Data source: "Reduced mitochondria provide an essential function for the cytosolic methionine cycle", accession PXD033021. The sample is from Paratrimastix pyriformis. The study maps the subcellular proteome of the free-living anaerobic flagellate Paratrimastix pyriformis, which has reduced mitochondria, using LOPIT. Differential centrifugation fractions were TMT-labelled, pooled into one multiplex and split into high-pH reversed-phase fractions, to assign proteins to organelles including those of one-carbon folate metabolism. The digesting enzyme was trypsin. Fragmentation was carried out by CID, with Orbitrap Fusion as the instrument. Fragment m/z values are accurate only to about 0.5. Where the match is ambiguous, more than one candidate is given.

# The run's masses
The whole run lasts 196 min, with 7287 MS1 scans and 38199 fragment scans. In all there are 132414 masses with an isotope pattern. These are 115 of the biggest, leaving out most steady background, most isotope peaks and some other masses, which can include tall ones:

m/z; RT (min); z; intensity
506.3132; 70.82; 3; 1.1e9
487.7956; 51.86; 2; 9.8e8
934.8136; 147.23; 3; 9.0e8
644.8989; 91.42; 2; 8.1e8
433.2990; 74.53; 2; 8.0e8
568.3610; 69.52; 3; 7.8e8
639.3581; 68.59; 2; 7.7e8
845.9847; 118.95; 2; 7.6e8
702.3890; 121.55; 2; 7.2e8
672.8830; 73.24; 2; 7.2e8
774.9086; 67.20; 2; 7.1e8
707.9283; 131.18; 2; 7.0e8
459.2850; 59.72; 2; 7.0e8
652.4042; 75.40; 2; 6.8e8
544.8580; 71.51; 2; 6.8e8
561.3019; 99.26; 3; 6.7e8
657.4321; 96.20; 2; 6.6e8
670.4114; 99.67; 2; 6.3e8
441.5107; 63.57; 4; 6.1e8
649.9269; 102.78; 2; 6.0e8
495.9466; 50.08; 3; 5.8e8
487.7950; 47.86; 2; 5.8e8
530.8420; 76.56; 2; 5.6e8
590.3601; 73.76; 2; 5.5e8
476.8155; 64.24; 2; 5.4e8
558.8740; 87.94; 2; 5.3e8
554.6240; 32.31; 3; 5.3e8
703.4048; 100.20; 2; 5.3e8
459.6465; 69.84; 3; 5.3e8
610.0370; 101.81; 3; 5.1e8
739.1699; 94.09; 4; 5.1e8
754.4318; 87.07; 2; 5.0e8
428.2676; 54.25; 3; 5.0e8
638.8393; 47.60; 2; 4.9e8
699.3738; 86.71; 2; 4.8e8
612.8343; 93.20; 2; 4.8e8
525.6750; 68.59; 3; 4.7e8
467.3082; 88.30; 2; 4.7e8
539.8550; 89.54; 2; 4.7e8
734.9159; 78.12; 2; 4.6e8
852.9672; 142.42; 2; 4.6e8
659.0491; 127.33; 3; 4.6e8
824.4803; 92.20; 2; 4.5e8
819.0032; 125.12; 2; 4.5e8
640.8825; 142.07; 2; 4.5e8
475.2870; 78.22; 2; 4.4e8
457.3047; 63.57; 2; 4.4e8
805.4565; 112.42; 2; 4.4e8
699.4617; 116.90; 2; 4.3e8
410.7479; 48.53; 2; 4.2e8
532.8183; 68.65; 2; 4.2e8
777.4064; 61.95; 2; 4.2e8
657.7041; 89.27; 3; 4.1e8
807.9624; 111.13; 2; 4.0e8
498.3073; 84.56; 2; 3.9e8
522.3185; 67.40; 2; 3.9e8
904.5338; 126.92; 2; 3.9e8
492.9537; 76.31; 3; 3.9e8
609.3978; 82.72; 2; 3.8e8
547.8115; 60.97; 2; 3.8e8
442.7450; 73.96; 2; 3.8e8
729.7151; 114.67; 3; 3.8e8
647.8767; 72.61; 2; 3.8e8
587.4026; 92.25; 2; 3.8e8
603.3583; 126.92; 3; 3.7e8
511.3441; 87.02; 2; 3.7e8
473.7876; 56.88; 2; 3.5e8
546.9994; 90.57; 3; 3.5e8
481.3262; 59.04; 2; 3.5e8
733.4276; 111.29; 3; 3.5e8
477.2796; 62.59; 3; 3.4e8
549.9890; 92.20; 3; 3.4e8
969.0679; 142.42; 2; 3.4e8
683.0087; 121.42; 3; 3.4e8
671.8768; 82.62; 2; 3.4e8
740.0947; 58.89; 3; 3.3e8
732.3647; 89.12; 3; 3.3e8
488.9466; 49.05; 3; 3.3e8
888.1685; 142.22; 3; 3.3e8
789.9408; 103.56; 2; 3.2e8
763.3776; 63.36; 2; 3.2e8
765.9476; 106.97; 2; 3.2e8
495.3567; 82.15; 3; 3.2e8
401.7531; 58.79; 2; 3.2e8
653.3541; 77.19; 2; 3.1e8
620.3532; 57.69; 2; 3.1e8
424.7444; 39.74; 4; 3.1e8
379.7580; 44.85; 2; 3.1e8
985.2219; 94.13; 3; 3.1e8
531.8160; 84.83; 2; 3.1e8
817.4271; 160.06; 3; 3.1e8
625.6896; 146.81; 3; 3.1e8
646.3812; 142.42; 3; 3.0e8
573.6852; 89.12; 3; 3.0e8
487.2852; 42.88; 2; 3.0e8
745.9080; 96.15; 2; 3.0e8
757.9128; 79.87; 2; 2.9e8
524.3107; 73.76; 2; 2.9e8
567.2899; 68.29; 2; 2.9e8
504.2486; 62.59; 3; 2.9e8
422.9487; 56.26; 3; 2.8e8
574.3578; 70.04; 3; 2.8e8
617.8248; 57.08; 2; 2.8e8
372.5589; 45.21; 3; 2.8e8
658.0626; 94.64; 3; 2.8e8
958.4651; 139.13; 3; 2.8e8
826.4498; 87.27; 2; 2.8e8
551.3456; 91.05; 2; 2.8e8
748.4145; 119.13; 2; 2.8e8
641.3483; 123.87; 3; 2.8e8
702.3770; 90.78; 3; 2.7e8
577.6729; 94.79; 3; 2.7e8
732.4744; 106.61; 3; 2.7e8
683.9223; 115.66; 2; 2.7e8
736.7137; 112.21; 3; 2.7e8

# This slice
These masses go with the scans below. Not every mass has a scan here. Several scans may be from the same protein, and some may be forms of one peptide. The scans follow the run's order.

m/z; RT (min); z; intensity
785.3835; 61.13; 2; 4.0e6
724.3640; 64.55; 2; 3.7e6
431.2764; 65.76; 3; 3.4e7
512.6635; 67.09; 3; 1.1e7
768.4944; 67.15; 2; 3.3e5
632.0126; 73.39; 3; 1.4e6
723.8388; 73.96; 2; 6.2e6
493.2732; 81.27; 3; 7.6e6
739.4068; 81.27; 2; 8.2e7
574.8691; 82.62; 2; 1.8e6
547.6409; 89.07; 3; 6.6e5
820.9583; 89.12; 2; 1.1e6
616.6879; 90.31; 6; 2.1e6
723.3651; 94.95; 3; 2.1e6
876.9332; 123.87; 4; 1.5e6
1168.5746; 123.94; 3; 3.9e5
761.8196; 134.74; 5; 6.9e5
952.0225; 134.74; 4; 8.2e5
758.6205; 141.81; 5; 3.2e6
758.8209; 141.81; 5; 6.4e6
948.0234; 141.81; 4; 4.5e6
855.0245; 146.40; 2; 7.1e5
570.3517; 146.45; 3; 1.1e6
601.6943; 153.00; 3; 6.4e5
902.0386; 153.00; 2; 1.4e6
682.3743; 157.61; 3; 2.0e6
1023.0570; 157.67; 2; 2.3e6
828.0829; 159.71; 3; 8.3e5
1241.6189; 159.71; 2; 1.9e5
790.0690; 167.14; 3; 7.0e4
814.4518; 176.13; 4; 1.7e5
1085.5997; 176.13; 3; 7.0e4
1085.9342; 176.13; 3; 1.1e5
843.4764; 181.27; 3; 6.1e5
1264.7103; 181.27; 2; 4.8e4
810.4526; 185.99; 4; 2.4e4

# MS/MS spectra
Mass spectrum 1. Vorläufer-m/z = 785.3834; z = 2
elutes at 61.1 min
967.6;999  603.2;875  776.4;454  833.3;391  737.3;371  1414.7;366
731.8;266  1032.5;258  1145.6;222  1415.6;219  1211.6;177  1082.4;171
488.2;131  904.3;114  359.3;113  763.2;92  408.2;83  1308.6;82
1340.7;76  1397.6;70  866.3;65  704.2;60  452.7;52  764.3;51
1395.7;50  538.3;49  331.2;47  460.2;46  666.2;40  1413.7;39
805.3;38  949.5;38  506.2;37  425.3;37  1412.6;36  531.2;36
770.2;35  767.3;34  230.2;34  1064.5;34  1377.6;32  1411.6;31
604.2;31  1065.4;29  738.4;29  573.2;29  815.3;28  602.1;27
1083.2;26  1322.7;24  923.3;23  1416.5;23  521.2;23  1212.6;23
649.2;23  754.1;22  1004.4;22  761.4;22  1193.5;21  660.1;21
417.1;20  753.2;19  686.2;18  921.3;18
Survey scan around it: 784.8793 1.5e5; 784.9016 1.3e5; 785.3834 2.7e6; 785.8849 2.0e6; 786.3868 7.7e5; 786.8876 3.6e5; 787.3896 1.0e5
Candidates:
#1 [+229.1629]-EEDTEAQLYSR | 99%
Assigned peaks:
ion	m/z
y8	967.6
b3	603.2
prec-H2O++	776.4
b5	833.3
y6	737.3
b7	1032.5
b8	1145.6
y10	1211.6
y9	1082.4
b2	488.2
b6	904.3
b1	359.3
y3-NH3	408.2
b9	1308.6
y7	866.3
b4	704.2
b10	1395.7
y4	538.3
a1	331.2
a2	460.2
y5	666.2
y8-H2O	949.5
y3	425.3
y9-H2O	1064.5
b10-H2O	1377.6
b3 iso1	604.2
y6 iso1	738.4
b5-H2O	815.3
y9 iso1	1083.2
y4-NH3	521.2
y10 iso1	1212.6
a7	1004.4
y10-H2O	1193.5
b4-H2O	686.2

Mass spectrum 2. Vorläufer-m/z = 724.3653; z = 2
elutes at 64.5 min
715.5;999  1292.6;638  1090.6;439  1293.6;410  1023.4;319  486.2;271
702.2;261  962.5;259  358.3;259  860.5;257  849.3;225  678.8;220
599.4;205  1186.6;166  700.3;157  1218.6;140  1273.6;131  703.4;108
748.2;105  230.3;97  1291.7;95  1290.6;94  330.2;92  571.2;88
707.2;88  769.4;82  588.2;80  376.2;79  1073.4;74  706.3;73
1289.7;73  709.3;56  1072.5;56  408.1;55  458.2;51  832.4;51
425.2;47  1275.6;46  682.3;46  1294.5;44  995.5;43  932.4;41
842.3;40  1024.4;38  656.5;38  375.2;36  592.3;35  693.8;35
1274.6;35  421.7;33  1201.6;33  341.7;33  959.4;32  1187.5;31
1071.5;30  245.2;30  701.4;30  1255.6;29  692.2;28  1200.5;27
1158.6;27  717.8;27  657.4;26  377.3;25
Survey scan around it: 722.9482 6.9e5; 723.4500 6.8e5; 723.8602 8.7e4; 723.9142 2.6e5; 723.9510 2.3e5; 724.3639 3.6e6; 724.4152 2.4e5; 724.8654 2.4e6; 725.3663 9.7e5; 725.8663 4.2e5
Candidates:
#1 [+229.1629]-QQLTC[+57.0215]YYSR | 99%
Assigned peaks:
ion	m/z
prec-H2O++	715.5
y8	1090.6
b6	1023.4
b2	486.2
y7	962.5
b1	358.3
b5	860.5
y6	849.3
b3	599.4
b7	1186.6
b4	700.3
b8	1273.6
y5	748.2
a1	330.2
y4-NH3 or a3	571.2
y4	588.2
y8-H2O	1072.5
y3-NH3	408.1
a2	458.2
b4-H2O	682.3
a6	995.5
b5-H2O	842.3
b6 iso1	1024.4
b8 iso1	1274.6
b7 iso1	1187.5
y2-NH3	245.2
b4 iso1	701.4
b8-H2O	1255.6
a7	1158.6

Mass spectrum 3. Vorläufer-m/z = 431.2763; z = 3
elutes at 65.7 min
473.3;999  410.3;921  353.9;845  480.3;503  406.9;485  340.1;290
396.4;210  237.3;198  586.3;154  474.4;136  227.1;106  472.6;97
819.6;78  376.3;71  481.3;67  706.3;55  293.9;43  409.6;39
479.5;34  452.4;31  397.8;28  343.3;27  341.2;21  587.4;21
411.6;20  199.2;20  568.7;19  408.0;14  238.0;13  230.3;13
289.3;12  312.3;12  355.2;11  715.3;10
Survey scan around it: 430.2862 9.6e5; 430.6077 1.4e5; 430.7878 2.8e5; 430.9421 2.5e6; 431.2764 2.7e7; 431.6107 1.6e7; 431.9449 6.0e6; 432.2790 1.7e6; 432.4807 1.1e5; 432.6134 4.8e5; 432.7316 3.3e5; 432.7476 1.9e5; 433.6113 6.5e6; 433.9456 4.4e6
Candidates:
#1 [+229.1629]-IHPEIPK[+229.1629] | 70%
#2 [+229.1629]-LHPELPK[+229.1629] | 25%
The I/L forms fit the peaks equally well.
Assigned peaks for the leading candidate:
ion	m/z
y2	473.3
b5++	410.3
b4++	353.9
b2	480.3
y5++	406.9
y2++	237.3
y3	586.3
y2 iso1	474.4
b5	819.6
y1	376.3
b2 iso1	481.3
b4	706.3
y3++	293.9
a2	452.4
y5-H2O++	397.8
b1	343.3
y3 iso1	587.4

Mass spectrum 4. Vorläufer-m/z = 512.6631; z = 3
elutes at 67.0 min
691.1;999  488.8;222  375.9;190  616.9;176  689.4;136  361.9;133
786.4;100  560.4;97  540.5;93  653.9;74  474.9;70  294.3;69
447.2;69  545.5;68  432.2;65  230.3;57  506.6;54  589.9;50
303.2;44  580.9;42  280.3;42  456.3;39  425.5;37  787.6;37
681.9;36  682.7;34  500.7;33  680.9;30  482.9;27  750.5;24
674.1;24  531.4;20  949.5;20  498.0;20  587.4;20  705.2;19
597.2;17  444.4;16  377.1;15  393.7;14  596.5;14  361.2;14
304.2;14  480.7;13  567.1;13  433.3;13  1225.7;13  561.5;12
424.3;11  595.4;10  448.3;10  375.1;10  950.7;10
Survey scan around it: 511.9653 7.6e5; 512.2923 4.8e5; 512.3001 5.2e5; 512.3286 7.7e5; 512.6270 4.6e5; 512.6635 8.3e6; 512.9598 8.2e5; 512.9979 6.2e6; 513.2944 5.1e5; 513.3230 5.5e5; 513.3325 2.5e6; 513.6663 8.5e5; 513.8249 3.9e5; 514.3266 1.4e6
Candidates:
#1 [+229.1629]-K[+229.1629]YPELAK[+229.1629] | 99%
Assigned peaks:
ion	m/z
b4++	488.8
b2++	375.9
y4	689.4
y5	786.4
y3	560.4
b1++	294.3
y2	447.2
b5++	545.5
prec-H2O+++	506.6
b6++	580.9
y5 iso1	787.6
b2	750.5
y6	949.5
y3 iso1	561.5
y2 iso1	448.3
y6 iso1	950.7

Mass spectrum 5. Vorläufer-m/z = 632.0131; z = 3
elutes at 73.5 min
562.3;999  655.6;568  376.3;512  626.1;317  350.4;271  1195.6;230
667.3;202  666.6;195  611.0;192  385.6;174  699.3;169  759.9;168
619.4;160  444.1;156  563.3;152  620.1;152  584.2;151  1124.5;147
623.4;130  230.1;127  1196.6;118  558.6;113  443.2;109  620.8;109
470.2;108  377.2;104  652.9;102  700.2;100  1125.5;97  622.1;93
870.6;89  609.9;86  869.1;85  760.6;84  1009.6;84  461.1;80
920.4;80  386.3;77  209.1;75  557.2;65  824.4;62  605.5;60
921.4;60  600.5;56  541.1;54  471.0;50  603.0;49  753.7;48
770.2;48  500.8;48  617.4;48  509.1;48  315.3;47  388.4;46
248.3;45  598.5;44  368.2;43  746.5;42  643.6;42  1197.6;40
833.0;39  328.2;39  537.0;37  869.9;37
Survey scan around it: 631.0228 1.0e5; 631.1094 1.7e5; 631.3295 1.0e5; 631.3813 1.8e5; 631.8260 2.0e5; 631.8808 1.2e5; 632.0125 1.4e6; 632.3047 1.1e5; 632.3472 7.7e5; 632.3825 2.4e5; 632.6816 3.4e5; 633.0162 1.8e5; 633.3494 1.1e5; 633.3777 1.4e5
Candidates:
#1 [+229.1629]-TGPVAPAADDAHWK[+229.1629] | 99%
Assigned peaks:
ion	m/z
y2	562.3
y10++ or b5	655.6
y1	376.3
prec-H2O+++	626.1
y3++	350.4
b11	1195.6
b12++	667.3
y3	699.3
b13++	759.9
y2 iso1	563.3
b10	1124.5
b11 iso1	1196.6
y5++	443.2
y1 iso1	377.2
y3 iso1	700.2
b10 iso1	1125.5
b9	1009.6
y6++	500.8
b2	388.4
b11++	598.5

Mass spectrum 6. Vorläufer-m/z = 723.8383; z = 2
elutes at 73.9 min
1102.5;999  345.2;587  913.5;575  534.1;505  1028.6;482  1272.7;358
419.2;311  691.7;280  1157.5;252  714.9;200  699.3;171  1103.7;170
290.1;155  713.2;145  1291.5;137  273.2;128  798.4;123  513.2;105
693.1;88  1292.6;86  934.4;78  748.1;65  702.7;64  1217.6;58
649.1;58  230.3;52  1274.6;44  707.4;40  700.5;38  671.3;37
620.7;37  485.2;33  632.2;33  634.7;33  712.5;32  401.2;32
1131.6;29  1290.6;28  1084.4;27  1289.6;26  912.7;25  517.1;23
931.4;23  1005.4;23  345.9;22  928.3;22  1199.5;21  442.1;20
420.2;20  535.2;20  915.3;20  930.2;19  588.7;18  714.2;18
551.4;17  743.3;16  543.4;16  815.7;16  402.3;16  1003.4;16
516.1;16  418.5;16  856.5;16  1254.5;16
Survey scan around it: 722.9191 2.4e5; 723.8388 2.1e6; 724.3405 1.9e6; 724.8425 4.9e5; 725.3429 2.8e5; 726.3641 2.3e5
Candidates:
#1 [+229.1629]-DPAWVDDEDR | 99%
Assigned peaks:
ion	m/z
y9	1102.5
b1	345.2
b6	913.5
y4	534.1
b7	1028.6
b9	1272.7
y3	419.2
b8	1157.5
prec-H2O++	714.9
b4	699.3
y2	290.1
y2-NH3	273.2
b5	798.4
b3	513.2
y7	934.4
a4	671.3
a3	485.2
y5-NH3	632.2
y3-H2O	401.2
y9-H2O	1084.4
y4-NH3	517.1
y8	1005.4
b2	442.1
y3 iso1	420.2
y4 iso1	535.2
b9-H2O	1254.5

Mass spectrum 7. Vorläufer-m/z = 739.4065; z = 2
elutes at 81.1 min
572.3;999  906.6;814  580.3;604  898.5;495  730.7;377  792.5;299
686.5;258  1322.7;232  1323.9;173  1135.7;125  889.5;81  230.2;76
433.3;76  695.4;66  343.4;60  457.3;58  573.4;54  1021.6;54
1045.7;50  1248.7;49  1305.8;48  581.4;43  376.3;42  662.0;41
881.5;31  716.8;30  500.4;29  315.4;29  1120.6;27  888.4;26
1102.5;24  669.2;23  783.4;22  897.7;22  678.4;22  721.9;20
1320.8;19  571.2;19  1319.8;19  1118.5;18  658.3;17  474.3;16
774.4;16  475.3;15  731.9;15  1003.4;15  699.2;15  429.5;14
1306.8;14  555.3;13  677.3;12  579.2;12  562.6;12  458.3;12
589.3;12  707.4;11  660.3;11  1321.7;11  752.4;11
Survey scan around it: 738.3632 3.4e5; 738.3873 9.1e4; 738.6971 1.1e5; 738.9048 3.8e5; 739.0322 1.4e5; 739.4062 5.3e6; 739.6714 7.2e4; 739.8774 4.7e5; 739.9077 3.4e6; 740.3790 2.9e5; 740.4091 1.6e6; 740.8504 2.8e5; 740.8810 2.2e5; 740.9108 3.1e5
Candidates:
#1 [+229.1629]-LNDNPDFGK[+229.1629] | 99%
Assigned peaks:
ion	m/z
b3	572.3
y6	906.6
y3	580.3
b6	898.5
prec-H2O++	730.7
y5	792.5
b4	686.5
y8	1135.7
y6-NH3	889.5
y2	433.3
y4	695.4
b1	343.4
b2	457.3
b3 iso1	573.4
y7	1021.6
b7	1045.7
y3 iso1	581.4
y1	376.3
b6-NH3	881.5
a1	315.4
y6-H2O	888.4
b8	1102.5
b4-NH3	669.2
b5	783.4
y4-NH3	678.4
b2 iso1	458.3

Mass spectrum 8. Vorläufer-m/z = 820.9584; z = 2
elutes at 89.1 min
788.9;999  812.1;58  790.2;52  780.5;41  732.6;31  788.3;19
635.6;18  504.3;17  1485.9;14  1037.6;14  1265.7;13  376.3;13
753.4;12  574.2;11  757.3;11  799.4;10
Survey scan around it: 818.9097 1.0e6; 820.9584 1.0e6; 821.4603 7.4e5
Candidates:
#1 [+229.1629]-M[+15.9949]NLQEYIQK[+229.1629] | 90%
Assigned peaks:
ion	m/z
prec-H2O++	812.1
y4	780.5
b4	732.6
y2	504.3
y6	1037.6
b8	1265.7
y1	376.3

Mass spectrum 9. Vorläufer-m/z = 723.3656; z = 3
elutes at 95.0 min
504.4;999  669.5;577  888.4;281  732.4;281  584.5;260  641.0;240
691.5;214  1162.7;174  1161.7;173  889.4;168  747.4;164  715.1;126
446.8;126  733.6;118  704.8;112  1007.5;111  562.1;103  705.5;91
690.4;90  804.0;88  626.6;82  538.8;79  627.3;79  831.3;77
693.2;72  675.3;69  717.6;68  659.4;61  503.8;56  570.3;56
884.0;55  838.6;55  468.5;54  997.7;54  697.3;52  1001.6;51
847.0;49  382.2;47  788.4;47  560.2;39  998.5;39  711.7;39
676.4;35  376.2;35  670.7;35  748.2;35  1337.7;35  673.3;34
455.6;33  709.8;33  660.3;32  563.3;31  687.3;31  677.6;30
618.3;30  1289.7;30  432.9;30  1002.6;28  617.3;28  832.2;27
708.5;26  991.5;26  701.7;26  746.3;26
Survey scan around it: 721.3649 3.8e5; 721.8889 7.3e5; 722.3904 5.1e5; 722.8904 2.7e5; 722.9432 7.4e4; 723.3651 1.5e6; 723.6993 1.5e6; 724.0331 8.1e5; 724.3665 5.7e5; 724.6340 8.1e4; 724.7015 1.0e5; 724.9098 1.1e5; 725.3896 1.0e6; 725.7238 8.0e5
Candidates:
#1 [+229.1629]-RTFEEDC[+57.0215]LGVGLC[+57.0215]INR | 99%
Assigned peaks:
ion	m/z
b6++	504.4
b9++	669.5
y8	888.4
y6	732.4
b7++	584.5
b8++	641.0
y10	1161.7
y8 iso1	889.4
b11++	747.4
b5++	446.8
b6	1007.5
y4	562.1
b12++	804.0
y7	831.3
y5	675.3
b13++	884.0
b15++	997.7
y9	1001.6
y5 iso1	676.4
b9	1337.7
y4 iso1	563.3
y9 iso1	1002.6
y7 iso1	832.2

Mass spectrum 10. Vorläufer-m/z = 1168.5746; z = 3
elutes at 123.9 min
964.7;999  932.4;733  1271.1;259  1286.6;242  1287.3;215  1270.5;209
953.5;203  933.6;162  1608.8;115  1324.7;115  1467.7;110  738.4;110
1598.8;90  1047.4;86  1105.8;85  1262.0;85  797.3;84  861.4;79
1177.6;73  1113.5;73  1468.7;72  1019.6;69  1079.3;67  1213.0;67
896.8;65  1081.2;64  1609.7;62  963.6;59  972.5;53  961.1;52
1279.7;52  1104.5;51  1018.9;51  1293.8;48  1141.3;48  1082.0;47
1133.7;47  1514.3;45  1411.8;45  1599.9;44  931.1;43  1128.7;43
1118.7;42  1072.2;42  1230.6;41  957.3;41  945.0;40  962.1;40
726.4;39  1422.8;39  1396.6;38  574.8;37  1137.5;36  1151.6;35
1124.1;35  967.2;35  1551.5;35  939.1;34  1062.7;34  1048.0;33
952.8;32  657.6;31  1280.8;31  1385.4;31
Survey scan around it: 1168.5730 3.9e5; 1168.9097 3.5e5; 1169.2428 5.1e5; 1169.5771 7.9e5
Candidates:
#1 [+229.1629]-SEEELDPVTLHNQALMGMEADPEGGFTK[+229.1629] | 99%
Assigned peaks:
ion	m/z
y7	964.7
b6	932.4
y22++	1286.6
b21++	1270.5
b15++	953.5
b6 iso1	933.6
b10-H2O	1324.7
y12	1467.7
y5	738.4
y13	1598.8
b17++	1047.4
b21-H2O++ or b21-NH3++	1262.0
b12++	797.3
b13++	861.4
b19++	1177.6
y12 iso1	1468.7
b20++	1213.0
y10	1279.7
b26++	1514.3
y13 iso1	1599.9
b8	1128.7
y10 iso1	1280.8

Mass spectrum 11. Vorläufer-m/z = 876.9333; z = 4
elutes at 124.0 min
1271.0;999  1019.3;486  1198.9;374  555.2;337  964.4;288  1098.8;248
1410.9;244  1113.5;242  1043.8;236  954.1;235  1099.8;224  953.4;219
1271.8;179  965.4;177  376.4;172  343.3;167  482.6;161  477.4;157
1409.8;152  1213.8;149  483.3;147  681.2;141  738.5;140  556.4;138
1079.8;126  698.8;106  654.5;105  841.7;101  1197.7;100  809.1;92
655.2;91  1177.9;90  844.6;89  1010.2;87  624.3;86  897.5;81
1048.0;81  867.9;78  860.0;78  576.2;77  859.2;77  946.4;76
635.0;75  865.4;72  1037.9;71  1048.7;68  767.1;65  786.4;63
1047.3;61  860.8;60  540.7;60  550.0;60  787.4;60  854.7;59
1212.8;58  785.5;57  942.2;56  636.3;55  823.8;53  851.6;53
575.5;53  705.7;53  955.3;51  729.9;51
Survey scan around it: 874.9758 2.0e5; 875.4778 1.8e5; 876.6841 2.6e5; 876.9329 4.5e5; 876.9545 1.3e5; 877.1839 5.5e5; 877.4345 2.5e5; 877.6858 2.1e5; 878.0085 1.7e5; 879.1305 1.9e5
Candidates:
#1 [+229.1629]-SEEELDPVTLHN[+0.9840]QALMGMEADPEGGFTK[+229.1629] | 60%
#2 [+229.1629]-SEEELDPVTLHNQALMGMEADPEGGFTK[+229.1629] as its M+1 isotope | 20%
#3 [+229.1629]-SEEELDPVTLHNQ[+0.9840]ALMGMEADPEGGFTK[+229.1629] | 15%
A deamidated peptide is hard to tell from a heavier isotope of the unmodified one.
Assigned peaks for the leading candidate:
ion	m/z
b21++	1271.0
b16++	1019.3
y7	964.4
y11	1410.9
b18++	1113.5
b15++	954.1
y7 iso1	965.4
y1	376.4
y2	477.4
b20++	1213.8
y5	738.5
y8	1079.8
y3	624.3
b14++	897.5
b17++	1048.0
b3	575.5

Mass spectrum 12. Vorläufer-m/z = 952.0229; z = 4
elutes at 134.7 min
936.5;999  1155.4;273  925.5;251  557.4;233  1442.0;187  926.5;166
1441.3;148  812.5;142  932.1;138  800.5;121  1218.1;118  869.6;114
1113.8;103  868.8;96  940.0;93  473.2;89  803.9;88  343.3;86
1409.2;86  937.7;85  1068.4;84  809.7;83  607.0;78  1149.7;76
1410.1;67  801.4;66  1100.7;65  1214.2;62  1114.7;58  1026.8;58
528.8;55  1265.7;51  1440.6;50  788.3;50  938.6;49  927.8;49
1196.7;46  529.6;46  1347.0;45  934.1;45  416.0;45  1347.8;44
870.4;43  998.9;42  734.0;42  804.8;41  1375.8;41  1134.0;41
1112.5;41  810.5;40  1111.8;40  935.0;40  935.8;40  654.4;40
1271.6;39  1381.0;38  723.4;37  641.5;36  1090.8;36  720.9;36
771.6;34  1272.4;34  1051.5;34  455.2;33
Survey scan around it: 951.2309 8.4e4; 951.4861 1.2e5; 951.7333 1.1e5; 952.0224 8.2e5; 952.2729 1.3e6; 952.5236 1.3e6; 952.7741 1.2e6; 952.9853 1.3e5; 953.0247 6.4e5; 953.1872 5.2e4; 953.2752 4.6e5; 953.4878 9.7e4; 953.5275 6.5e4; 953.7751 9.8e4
Candidates:
#1 [+229.1629]-LPTISALPLEDNLM[+15.9949]EWHC[+57.0215]NLVGPEK[+229.1629]PK[+229.1629] | 98%
Assigned peaks:
ion	m/z
b7	925.5
y6++	557.4
b7 iso1	926.5
b6	812.5
y10++	800.5
y6	1113.8
y2	473.2
b13++	803.9
b1	343.3
y16+++	809.7
y7++	607.0
y6 iso1	1114.7
b4	654.4
b5-H2O	723.4

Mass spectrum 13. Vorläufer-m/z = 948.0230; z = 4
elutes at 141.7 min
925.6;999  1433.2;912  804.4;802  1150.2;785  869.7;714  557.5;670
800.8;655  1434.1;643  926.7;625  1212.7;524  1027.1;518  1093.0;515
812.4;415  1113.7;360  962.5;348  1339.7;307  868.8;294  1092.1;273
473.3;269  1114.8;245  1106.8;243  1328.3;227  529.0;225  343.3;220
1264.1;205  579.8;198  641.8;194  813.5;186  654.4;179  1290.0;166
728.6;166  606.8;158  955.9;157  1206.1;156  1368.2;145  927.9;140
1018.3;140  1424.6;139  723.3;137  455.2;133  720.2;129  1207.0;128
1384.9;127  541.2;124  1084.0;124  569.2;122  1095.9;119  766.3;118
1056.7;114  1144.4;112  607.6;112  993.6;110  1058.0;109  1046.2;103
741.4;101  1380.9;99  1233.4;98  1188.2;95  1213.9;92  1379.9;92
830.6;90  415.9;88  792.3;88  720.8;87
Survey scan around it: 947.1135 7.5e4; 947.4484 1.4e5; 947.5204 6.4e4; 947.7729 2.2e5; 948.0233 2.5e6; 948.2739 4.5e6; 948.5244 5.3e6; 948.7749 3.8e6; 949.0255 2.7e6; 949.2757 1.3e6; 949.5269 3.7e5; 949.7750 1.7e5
Compared with scan 12, the neutral mass is about 16.00 Da lighter. Recurring here: that scan's b1, b4, b6, b7, y2, y6 and y6++.
Candidates:
#1 [+229.1629]-LPTISALPLEDNLMEWHC[+57.0215]NLVGPEK[+229.1629]PK[+229.1629] | 99%
Assigned peaks:
ion	m/z
b7	925.6
b13++ or y16+++	804.4
b14++	869.7
y6++	557.5
b7 iso1	926.7
y7	1212.7
b16++	1027.1
b6	812.4
y6	1113.7
y12++	962.5
y14++	1092.1
y2	473.3
y6 iso1	1114.8
y5++	529.0
b1	343.3
b6 iso1	813.5
b4	654.4
y14+++	728.6
y16++	1206.1
b3	541.2
b17++	1095.9
y15+++	766.3
y5	1056.7
y23+++	1046.2
b5	741.4
b11 iso1	1380.9
y7 iso1	1213.9
b11	1379.9
y3	830.6
y3++	415.9

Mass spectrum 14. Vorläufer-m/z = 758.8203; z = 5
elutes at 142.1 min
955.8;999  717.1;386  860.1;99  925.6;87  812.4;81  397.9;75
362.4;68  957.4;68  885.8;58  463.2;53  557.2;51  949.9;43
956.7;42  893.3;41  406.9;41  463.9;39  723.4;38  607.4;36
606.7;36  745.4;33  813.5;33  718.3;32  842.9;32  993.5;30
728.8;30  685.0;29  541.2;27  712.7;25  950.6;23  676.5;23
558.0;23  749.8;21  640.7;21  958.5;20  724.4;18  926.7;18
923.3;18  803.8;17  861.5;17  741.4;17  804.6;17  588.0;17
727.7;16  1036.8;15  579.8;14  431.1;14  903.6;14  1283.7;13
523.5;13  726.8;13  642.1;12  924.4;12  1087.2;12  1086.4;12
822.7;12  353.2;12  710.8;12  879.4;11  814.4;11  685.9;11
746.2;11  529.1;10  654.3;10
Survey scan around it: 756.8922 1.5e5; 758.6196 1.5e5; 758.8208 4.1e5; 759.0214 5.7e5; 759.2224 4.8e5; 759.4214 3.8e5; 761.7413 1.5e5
Candidates:
#1 [+229.1629]-LPTISALPLEDNLMEWHC[+57.0215]NLVGPEK[+229.1629]PK[+229.1629] as its M+1 isotope | 85%
Assigned peaks:
ion	m/z
y20+++	955.8
b7	925.6
b6	812.4
b5-H2O	723.4
b3	541.2
b5-H2O iso1	724.4
b7 iso1	926.7

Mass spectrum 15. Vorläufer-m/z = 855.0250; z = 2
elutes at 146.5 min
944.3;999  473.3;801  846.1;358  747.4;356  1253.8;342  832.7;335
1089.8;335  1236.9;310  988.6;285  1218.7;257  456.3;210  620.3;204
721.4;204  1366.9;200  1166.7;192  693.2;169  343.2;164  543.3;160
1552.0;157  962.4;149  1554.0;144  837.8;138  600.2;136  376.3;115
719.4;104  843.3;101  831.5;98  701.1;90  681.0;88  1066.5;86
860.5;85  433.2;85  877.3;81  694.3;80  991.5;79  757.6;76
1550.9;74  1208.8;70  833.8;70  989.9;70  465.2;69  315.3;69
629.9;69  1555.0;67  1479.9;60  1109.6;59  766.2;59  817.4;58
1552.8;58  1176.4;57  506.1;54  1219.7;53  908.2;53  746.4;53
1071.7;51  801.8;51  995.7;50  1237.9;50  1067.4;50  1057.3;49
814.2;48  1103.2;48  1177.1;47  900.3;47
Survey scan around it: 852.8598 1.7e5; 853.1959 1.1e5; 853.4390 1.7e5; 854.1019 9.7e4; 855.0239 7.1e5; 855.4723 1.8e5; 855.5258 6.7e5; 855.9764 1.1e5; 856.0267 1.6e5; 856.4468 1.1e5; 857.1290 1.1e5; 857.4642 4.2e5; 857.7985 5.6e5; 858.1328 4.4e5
Candidates:
#1 [+229.1629]-LLSGFLQTFPK[+229.1629] | 99%
Assigned peaks:
ion	m/z
y2	473.3
prec-H2O++	846.1
b5	747.4
y9	1253.8
b8	1089.8
b9	1236.9
b7	988.6
b9-H2O	1218.7
b2	456.3
y3	620.3
y4	721.4
y10	1366.9
y8	1166.7
b1	343.2
b3	543.3
y6	962.4
b4	600.2
y1	376.3
a5	719.4
y5-H2O	831.5
b6	860.5
a9	1208.8
a1	315.3
y7	1109.6
b8-H2O	1071.7
b9 iso1	1237.9

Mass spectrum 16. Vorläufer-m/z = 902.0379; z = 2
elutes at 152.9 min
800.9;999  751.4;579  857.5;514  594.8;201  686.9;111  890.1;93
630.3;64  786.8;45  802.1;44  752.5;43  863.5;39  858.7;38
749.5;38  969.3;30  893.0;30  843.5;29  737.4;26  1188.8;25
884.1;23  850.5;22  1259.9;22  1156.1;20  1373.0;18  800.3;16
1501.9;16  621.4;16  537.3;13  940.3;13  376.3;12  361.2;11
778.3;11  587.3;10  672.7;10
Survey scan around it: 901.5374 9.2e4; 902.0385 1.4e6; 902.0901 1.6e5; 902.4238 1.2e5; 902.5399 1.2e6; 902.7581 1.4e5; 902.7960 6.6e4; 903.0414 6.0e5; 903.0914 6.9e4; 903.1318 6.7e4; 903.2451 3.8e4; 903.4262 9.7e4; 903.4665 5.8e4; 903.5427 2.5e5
Candidates:
#1 [+229.1629]-K[+229.1629]FEPLDALEVLA | 99%
Assigned peaks:
ion	m/z
b10++	800.9
b9++	751.4
b11++	857.5
b6++	594.8
b8++	686.9
b3	863.5
prec-H2O++	893.0
y8	843.5
b6	1188.8
b7	1259.9
b8	1373.0
b9	1501.9

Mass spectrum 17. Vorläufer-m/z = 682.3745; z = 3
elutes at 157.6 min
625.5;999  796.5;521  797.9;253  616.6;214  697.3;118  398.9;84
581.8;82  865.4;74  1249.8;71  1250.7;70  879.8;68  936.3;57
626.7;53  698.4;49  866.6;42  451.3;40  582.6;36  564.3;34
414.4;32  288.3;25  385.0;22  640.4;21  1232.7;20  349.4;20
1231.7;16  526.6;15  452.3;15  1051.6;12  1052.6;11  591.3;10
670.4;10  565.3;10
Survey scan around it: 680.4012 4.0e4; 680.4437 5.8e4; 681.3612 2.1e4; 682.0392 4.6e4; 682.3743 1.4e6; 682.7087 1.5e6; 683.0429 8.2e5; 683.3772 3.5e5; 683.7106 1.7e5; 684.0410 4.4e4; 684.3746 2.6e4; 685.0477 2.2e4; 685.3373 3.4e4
Candidates:
#1 [+229.1629]-ALPEGVPTWWDLYIR | 99%
Assigned peaks:
ion	m/z
y9++	625.5
b6	796.5
b12++	797.9
y9-H2O++	616.6
b5	697.3
b6++	398.9
b9-H2O++	581.8
y6	865.4
y9	1249.8
y9 iso1	1250.7
b13++	879.8
b14++	936.3
b5 iso1	698.4
y6 iso1	866.6
y3	451.3
y4	564.3
b2	414.4
y2	288.3
b4	640.4
y9-NH3	1232.7
y3 iso1	452.3
y7	1051.6
y4 iso1	565.3

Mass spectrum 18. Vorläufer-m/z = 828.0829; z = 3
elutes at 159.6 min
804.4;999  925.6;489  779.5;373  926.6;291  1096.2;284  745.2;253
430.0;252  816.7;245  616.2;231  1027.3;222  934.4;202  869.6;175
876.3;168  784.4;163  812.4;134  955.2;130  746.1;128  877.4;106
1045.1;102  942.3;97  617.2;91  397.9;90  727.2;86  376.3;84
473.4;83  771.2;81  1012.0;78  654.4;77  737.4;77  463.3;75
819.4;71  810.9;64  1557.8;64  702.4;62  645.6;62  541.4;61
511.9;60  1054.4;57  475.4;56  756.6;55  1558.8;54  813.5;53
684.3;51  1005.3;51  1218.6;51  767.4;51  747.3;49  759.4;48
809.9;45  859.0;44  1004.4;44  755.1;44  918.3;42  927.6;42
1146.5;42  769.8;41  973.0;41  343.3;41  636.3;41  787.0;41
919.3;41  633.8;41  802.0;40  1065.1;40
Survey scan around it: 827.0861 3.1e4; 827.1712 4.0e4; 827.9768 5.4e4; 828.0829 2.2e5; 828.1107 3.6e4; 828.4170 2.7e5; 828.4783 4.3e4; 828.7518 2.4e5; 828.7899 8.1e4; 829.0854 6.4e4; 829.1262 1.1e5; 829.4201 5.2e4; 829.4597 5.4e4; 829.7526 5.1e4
Compared with scan 13, this peptide measures about 1306.84 Da lighter. The peaks in common include scan 13's b1, b3, b4, b6, b7, b14++ and b16++.
Candidates:
#1 [+229.1629]-LPTISALPLEDNLMEWHC[+57.0215]N | 99%
Assigned peaks:
ion	m/z
b13++	804.4
b7	925.6
y12++	779.5
b7 iso1	926.6
y5	745.2
y3	430.0
y4	616.2
b16++	1027.3
b15++	934.4
b14++	869.6
y6	876.3
b6	812.4
y5 iso1	746.1
y6 iso1	877.4
y4 iso1	617.2
y5-H2O	727.2
b4	654.4
b3	541.4
b6 iso1	813.5
b1	343.3
b4-H2O	636.3

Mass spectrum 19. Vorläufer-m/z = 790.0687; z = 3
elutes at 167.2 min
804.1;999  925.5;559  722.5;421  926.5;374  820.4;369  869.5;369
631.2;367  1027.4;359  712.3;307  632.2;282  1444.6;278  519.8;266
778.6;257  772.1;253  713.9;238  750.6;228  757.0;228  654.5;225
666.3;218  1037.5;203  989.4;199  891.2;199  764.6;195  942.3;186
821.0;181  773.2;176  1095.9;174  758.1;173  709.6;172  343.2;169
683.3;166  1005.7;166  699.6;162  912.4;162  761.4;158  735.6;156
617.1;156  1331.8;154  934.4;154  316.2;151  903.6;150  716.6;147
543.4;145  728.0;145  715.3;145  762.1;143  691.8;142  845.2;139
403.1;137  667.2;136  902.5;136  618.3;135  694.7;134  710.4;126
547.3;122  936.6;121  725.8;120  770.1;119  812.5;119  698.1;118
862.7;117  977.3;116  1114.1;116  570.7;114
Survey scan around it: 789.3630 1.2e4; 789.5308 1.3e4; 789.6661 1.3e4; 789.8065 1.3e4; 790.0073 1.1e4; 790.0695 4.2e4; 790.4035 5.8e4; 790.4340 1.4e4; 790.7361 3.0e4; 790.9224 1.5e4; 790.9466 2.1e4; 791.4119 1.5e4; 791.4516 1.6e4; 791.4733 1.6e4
Relative to scan 18, this peptide measures about 114.04 Da lighter. Shared peaks include scan 18's b1, b4, b6, b7, b13++, b14++, b15++ and b16++. Moved by the same mass, divided by the ion's charge: scan 18's y5 to 631.2 (y4 here), y6 to 762.1 (y5 here), y12++ to 722.5 (y11++ here).
Candidates:
#1 [+229.1629]-LPTISALPLEDNLMEWHC[+57.0215] | 99%
Assigned peaks:
ion	m/z
b13++	804.1
b7	925.5
y11++	722.5
b7 iso1	926.5
b14++	869.5
y4	631.2
b16++	1027.4
b4	654.5
y7	989.4
b17++	1095.9
b1	343.2
y9++	617.1
b15++	934.4
y2 or y4++	316.2
y5	762.1
b6	812.5

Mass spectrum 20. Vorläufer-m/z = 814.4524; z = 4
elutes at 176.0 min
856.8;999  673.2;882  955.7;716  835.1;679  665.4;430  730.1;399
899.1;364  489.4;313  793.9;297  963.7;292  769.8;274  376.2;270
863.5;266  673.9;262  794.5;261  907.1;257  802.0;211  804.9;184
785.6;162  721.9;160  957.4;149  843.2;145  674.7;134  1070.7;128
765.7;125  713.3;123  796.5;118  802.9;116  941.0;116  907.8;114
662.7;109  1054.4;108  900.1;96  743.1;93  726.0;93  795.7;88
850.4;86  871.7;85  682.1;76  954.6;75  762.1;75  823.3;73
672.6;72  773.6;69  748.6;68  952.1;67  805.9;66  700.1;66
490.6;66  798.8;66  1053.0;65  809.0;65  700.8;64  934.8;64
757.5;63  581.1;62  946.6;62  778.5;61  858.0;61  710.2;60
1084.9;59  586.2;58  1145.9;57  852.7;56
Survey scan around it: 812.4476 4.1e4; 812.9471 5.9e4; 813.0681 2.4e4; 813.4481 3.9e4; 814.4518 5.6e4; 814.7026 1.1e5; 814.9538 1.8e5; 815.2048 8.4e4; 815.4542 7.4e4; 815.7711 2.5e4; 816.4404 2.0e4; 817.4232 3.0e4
Candidates:
#1 [+229.1629]-FIGPLVPMLDENLGALPPAVEESM[+15.9949]LK[+229.1629] | 99%
Assigned peaks:
ion	m/z
b6	856.8
y10++	673.2
b16++	955.7
b13++	835.1
y11++	730.1
b15++	899.1
y2	489.4
y13++	793.9
y1	376.2
b14++	863.5
y12++	765.7
y15++	907.8
y14++	850.4
b5	757.5
b16-H2O++	946.6

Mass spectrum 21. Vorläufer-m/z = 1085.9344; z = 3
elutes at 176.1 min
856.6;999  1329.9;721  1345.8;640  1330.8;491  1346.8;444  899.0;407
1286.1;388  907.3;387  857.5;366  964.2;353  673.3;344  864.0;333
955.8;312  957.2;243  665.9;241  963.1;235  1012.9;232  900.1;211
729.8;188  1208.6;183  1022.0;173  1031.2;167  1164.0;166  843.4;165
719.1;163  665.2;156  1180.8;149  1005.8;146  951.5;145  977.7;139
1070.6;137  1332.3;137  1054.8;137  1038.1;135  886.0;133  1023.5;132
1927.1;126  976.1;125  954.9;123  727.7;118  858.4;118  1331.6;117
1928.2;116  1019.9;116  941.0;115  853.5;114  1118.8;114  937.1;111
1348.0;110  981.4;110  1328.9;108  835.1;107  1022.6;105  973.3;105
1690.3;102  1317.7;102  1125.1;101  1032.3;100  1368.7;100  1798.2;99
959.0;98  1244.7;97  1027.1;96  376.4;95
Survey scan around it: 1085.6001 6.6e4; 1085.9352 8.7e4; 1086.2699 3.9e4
Candidates:
#1 [+229.1629]-FIGPLVPMLDENLGALPPAVEESM[+15.9949]LK[+229.1629] as its M+1 isotope | 45%
Assigned peaks:
ion	m/z
b6	856.6
y10	1345.8
y10 iso1	1346.8
b15++	899.0
y15++	907.3
b6 iso1	857.5
y10++	673.3
b16++	955.8
y16-H2O++	963.1
y6	981.4
b13++	835.1
y1	376.4

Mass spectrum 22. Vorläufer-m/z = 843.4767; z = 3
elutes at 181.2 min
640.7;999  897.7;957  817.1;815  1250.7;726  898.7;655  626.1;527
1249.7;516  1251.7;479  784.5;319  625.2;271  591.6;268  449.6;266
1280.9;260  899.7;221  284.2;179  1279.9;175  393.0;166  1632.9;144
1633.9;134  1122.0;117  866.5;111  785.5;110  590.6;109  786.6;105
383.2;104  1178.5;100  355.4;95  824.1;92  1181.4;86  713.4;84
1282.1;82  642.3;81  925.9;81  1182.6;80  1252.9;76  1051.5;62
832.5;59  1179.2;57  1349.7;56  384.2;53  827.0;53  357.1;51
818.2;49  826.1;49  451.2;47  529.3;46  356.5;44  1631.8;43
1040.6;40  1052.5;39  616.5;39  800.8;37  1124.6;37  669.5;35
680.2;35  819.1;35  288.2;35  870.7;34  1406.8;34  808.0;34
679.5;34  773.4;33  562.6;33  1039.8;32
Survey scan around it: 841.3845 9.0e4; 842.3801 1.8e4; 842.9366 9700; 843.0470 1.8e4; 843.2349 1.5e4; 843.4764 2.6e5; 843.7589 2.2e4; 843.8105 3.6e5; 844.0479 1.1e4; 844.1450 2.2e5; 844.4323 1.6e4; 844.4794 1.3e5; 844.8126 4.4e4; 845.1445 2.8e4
Compared with scan 17, the neutral mass is about 483.31 Da heavier. Recurring here: that scan's y2, y3, y7 and y9. Shifted by that mass, divided by the ion's charge: that scan's b2 to 897.7 (b7 here), b6 to 1279.9 (b11 here), b6++ to 640.7 (b11++ here), b12++ to 1039.8 (b17++ here).
Candidates:
#1 [+229.1629]-SLVIAALPEGVPTWWDLYIR | 99%
Assigned peaks:
ion	m/z
b11++	640.7
b7	897.7
b7 iso1	898.7
y9	1249.7
b6	784.5
b7++	449.6
b11	1279.9
b6++	393.0
b6 iso1	785.5
b5	713.4
b4	642.3
b15++	925.9
y7	1051.5
b14++	832.5
y3	451.2
b3	529.3
y13	1631.8
y7 iso1	1052.5
y2	288.2
y5	679.5
b17++	1039.8

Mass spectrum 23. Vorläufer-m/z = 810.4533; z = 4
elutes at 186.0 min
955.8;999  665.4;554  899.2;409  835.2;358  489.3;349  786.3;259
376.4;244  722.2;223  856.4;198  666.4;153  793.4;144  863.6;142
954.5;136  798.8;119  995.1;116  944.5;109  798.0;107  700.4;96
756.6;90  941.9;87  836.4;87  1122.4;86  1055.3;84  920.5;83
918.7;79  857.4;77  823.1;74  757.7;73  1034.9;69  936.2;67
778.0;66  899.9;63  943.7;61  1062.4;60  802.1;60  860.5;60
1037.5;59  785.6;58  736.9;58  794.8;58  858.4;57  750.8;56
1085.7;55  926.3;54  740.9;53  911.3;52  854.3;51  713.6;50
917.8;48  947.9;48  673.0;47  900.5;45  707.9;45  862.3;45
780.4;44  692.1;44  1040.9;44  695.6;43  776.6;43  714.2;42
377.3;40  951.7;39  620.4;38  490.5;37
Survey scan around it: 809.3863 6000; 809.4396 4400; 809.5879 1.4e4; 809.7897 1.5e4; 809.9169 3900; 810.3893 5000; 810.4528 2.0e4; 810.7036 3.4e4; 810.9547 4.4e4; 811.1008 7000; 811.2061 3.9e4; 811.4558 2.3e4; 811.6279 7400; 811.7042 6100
Relative to scan 20, this peptide measures about 16.00 Da lighter. Recurring here: that scan's b6, b13++, b14++, b15++, b16++, y1 and y2. Moved by the same mass, divided by the ion's charge: that scan's y10++ to 665.4, y13++ to 786.3.
Candidates:
#1 [+229.1629]-FIGPLVPMLDENLGALPPAVEESMLK[+229.1629] | 99%
Assigned peaks:
ion	m/z
b16++	955.8
y10++	665.4
b15++	899.2
b13++	835.2
y2	489.3
y13++	786.3
y1	376.4
b6	856.4
b14++	863.6
b17-H2O++	995.1
b6 iso1	857.4
y3	620.4

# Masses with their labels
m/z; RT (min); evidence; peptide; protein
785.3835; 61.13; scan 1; [+229.1629]-EEDTEAQLYSR; Ubiquitinconjugating enzyme subfamily protein (A0ABQ8UK41)
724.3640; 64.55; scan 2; [+229.1629]-QQLTC[+57.0215]YYSR; Ubiquitinconjugating enzyme subfamily protein (A0ABQ8UK41)
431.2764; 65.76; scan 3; [+229.1629]-IHPEIPK[+229.1629] (I or L uncertain); Ubiquitinconjugating enzyme subfamily protein (A0ABQ8UK41)
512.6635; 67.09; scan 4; [+229.1629]-K[+229.1629]YPELAK[+229.1629]; Ubiquitinconjugating enzyme subfamily protein (A0ABQ8UK41)
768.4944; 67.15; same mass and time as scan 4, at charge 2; [+229.1629]-K[+229.1629]YPELAK[+229.1629]; Ubiquitinconjugating enzyme subfamily protein (A0ABQ8UK41)
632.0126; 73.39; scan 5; [+229.1629]-TGPVAPAADDAHWK[+229.1629]; Ubiquitinconjugating enzyme subfamily protein (A0ABQ8UK41)
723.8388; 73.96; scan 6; [+229.1629]-DPAWVDDEDR; Ubiquitinconjugating enzyme subfamily protein (A0ABQ8UK41)
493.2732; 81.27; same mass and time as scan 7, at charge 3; [+229.1629]-LNDNPDFGK[+229.1629]; Ubiquitinconjugating enzyme subfamily protein (A0ABQ8UK41)
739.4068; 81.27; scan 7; [+229.1629]-LNDNPDFGK[+229.1629]; Ubiquitinconjugating enzyme subfamily protein (A0ABQ8UK41)
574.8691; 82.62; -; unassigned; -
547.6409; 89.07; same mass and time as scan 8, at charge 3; [+229.1629]-M[+15.9949]NLQEYIQK[+229.1629]; Ubiquitinconjugating enzyme subfamily protein (A0ABQ8UK41)
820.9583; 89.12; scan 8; [+229.1629]-M[+15.9949]NLQEYIQK[+229.1629]; Ubiquitinconjugating enzyme subfamily protein (A0ABQ8UK41)
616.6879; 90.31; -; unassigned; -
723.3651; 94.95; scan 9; [+229.1629]-RTFEEDC[+57.0215]LGVGLC[+57.0215]INR; Ubiquitinconjugating enzyme subfamily protein (A0ABQ8UK41)
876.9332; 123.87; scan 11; [+229.1629]-SEEELDPVTLHN[+0.9840]QALMGMEADPEGGFTK[+229.1629] (uncertain); Tetratricopeptide repeat protein 30A (A0ABQ8UNL4)
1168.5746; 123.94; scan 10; [+229.1629]-SEEELDPVTLHNQALMGMEADPEGGFTK[+229.1629]; Tetratricopeptide repeat protein 30A (A0ABQ8UNL4)
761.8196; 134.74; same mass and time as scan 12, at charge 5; [+229.1629]-LPTISALPLEDNLM[+15.9949]EWHC[+57.0215]NLVGPEK[+229.1629]PK[+229.1629]; Ubiquitinconjugating enzyme subfamily protein (A0ABQ8UK41)
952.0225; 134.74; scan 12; [+229.1629]-LPTISALPLEDNLM[+15.9949]EWHC[+57.0215]NLVGPEK[+229.1629]PK[+229.1629]; Ubiquitinconjugating enzyme subfamily protein (A0ABQ8UK41)
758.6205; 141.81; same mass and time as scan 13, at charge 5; [+229.1629]-LPTISALPLEDNLMEWHC[+57.0215]NLVGPEK[+229.1629]PK[+229.1629]; Ubiquitinconjugating enzyme subfamily protein (A0ABQ8UK41)
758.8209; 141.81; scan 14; [+229.1629]-LPTISALPLEDNLMEWHC[+57.0215]NLVGPEK[+229.1629]PK[+229.1629] as its M+1 isotope; Ubiquitinconjugating enzyme subfamily protein (A0ABQ8UK41)
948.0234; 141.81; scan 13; [+229.1629]-LPTISALPLEDNLMEWHC[+57.0215]NLVGPEK[+229.1629]PK[+229.1629]; Ubiquitinconjugating enzyme subfamily protein (A0ABQ8UK41)
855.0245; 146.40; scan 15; [+229.1629]-LLSGFLQTFPK[+229.1629]; Tetratricopeptide repeat protein 30A (A0ABQ8UNL4)
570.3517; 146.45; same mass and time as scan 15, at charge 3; [+229.1629]-LLSGFLQTFPK[+229.1629]; Tetratricopeptide repeat protein 30A (A0ABQ8UNL4)
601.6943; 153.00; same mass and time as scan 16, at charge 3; [+229.1629]-K[+229.1629]FEPLDALEVLA; Ubiquitinconjugating enzyme subfamily protein (A0ABQ8UK41)
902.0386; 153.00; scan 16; [+229.1629]-K[+229.1629]FEPLDALEVLA; Ubiquitinconjugating enzyme subfamily protein (A0ABQ8UK41)
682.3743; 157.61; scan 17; [+229.1629]-ALPEGVPTWWDLYIR; Ubiquitinconjugating enzyme subfamily protein (A0ABQ8UK41)
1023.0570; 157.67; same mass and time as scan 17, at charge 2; [+229.1629]-ALPEGVPTWWDLYIR; Ubiquitinconjugating enzyme subfamily protein (A0ABQ8UK41)
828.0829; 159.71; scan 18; [+229.1629]-LPTISALPLEDNLMEWHC[+57.0215]N; Ubiquitinconjugating enzyme subfamily protein (A0ABQ8UK41)
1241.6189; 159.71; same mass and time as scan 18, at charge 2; [+229.1629]-LPTISALPLEDNLMEWHC[+57.0215]N; Ubiquitinconjugating enzyme subfamily protein (A0ABQ8UK41)
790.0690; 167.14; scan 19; [+229.1629]-LPTISALPLEDNLMEWHC[+57.0215]; Ubiquitinconjugating enzyme subfamily protein (A0ABQ8UK41)
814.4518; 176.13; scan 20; [+229.1629]-FIGPLVPMLDENLGALPPAVEESM[+15.9949]LK[+229.1629]; Ubiquitinconjugating enzyme subfamily protein (A0ABQ8UK41)
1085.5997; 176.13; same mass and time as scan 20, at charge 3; [+229.1629]-FIGPLVPMLDENLGALPPAVEESM[+15.9949]LK[+229.1629]; Ubiquitinconjugating enzyme subfamily protein (A0ABQ8UK41)
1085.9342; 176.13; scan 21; [+229.1629]-FIGPLVPMLDENLGALPPAVEESM[+15.9949]LK[+229.1629] as its M+1 isotope (only a guess); Ubiquitinconjugating enzyme subfamily protein (A0ABQ8UK41), if the peptide is right
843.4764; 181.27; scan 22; [+229.1629]-SLVIAALPEGVPTWWDLYIR; Ubiquitinconjugating enzyme subfamily protein (A0ABQ8UK41)
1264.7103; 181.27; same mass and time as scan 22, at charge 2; [+229.1629]-SLVIAALPEGVPTWWDLYIR; Ubiquitinconjugating enzyme subfamily protein (A0ABQ8UK41)
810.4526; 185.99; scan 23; [+229.1629]-FIGPLVPMLDENLGALPPAVEESMLK[+229.1629]; Ubiquitinconjugating enzyme subfamily protein (A0ABQ8UK41)

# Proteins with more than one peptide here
- Scans 1, 2, 3, 4, 5, 6, 7, 8, 9, 12, 13, 14, 16, 17, 18, 19, 20, 22 and 23: 16 peptides of Ubiquitinconjugating enzyme subfamily protein (PAPYR_6789, A0ABQ8UK41). These scans cover residues 36-62, 147-157, 203-227, 297-308, 346-352, 412-418, 424-433, 458-483, 559-572, 641-660 and 708-725 of its 1479 residues. Scan 21 may belong here too.
- Scans 10, 11 and 15: 2 peptides of Tetratricopeptide repeat protein 30A (PAPYR_3012, A0ABQ8UNL4). These scans cover residues 32-42 and 226-253 of its 623 residues.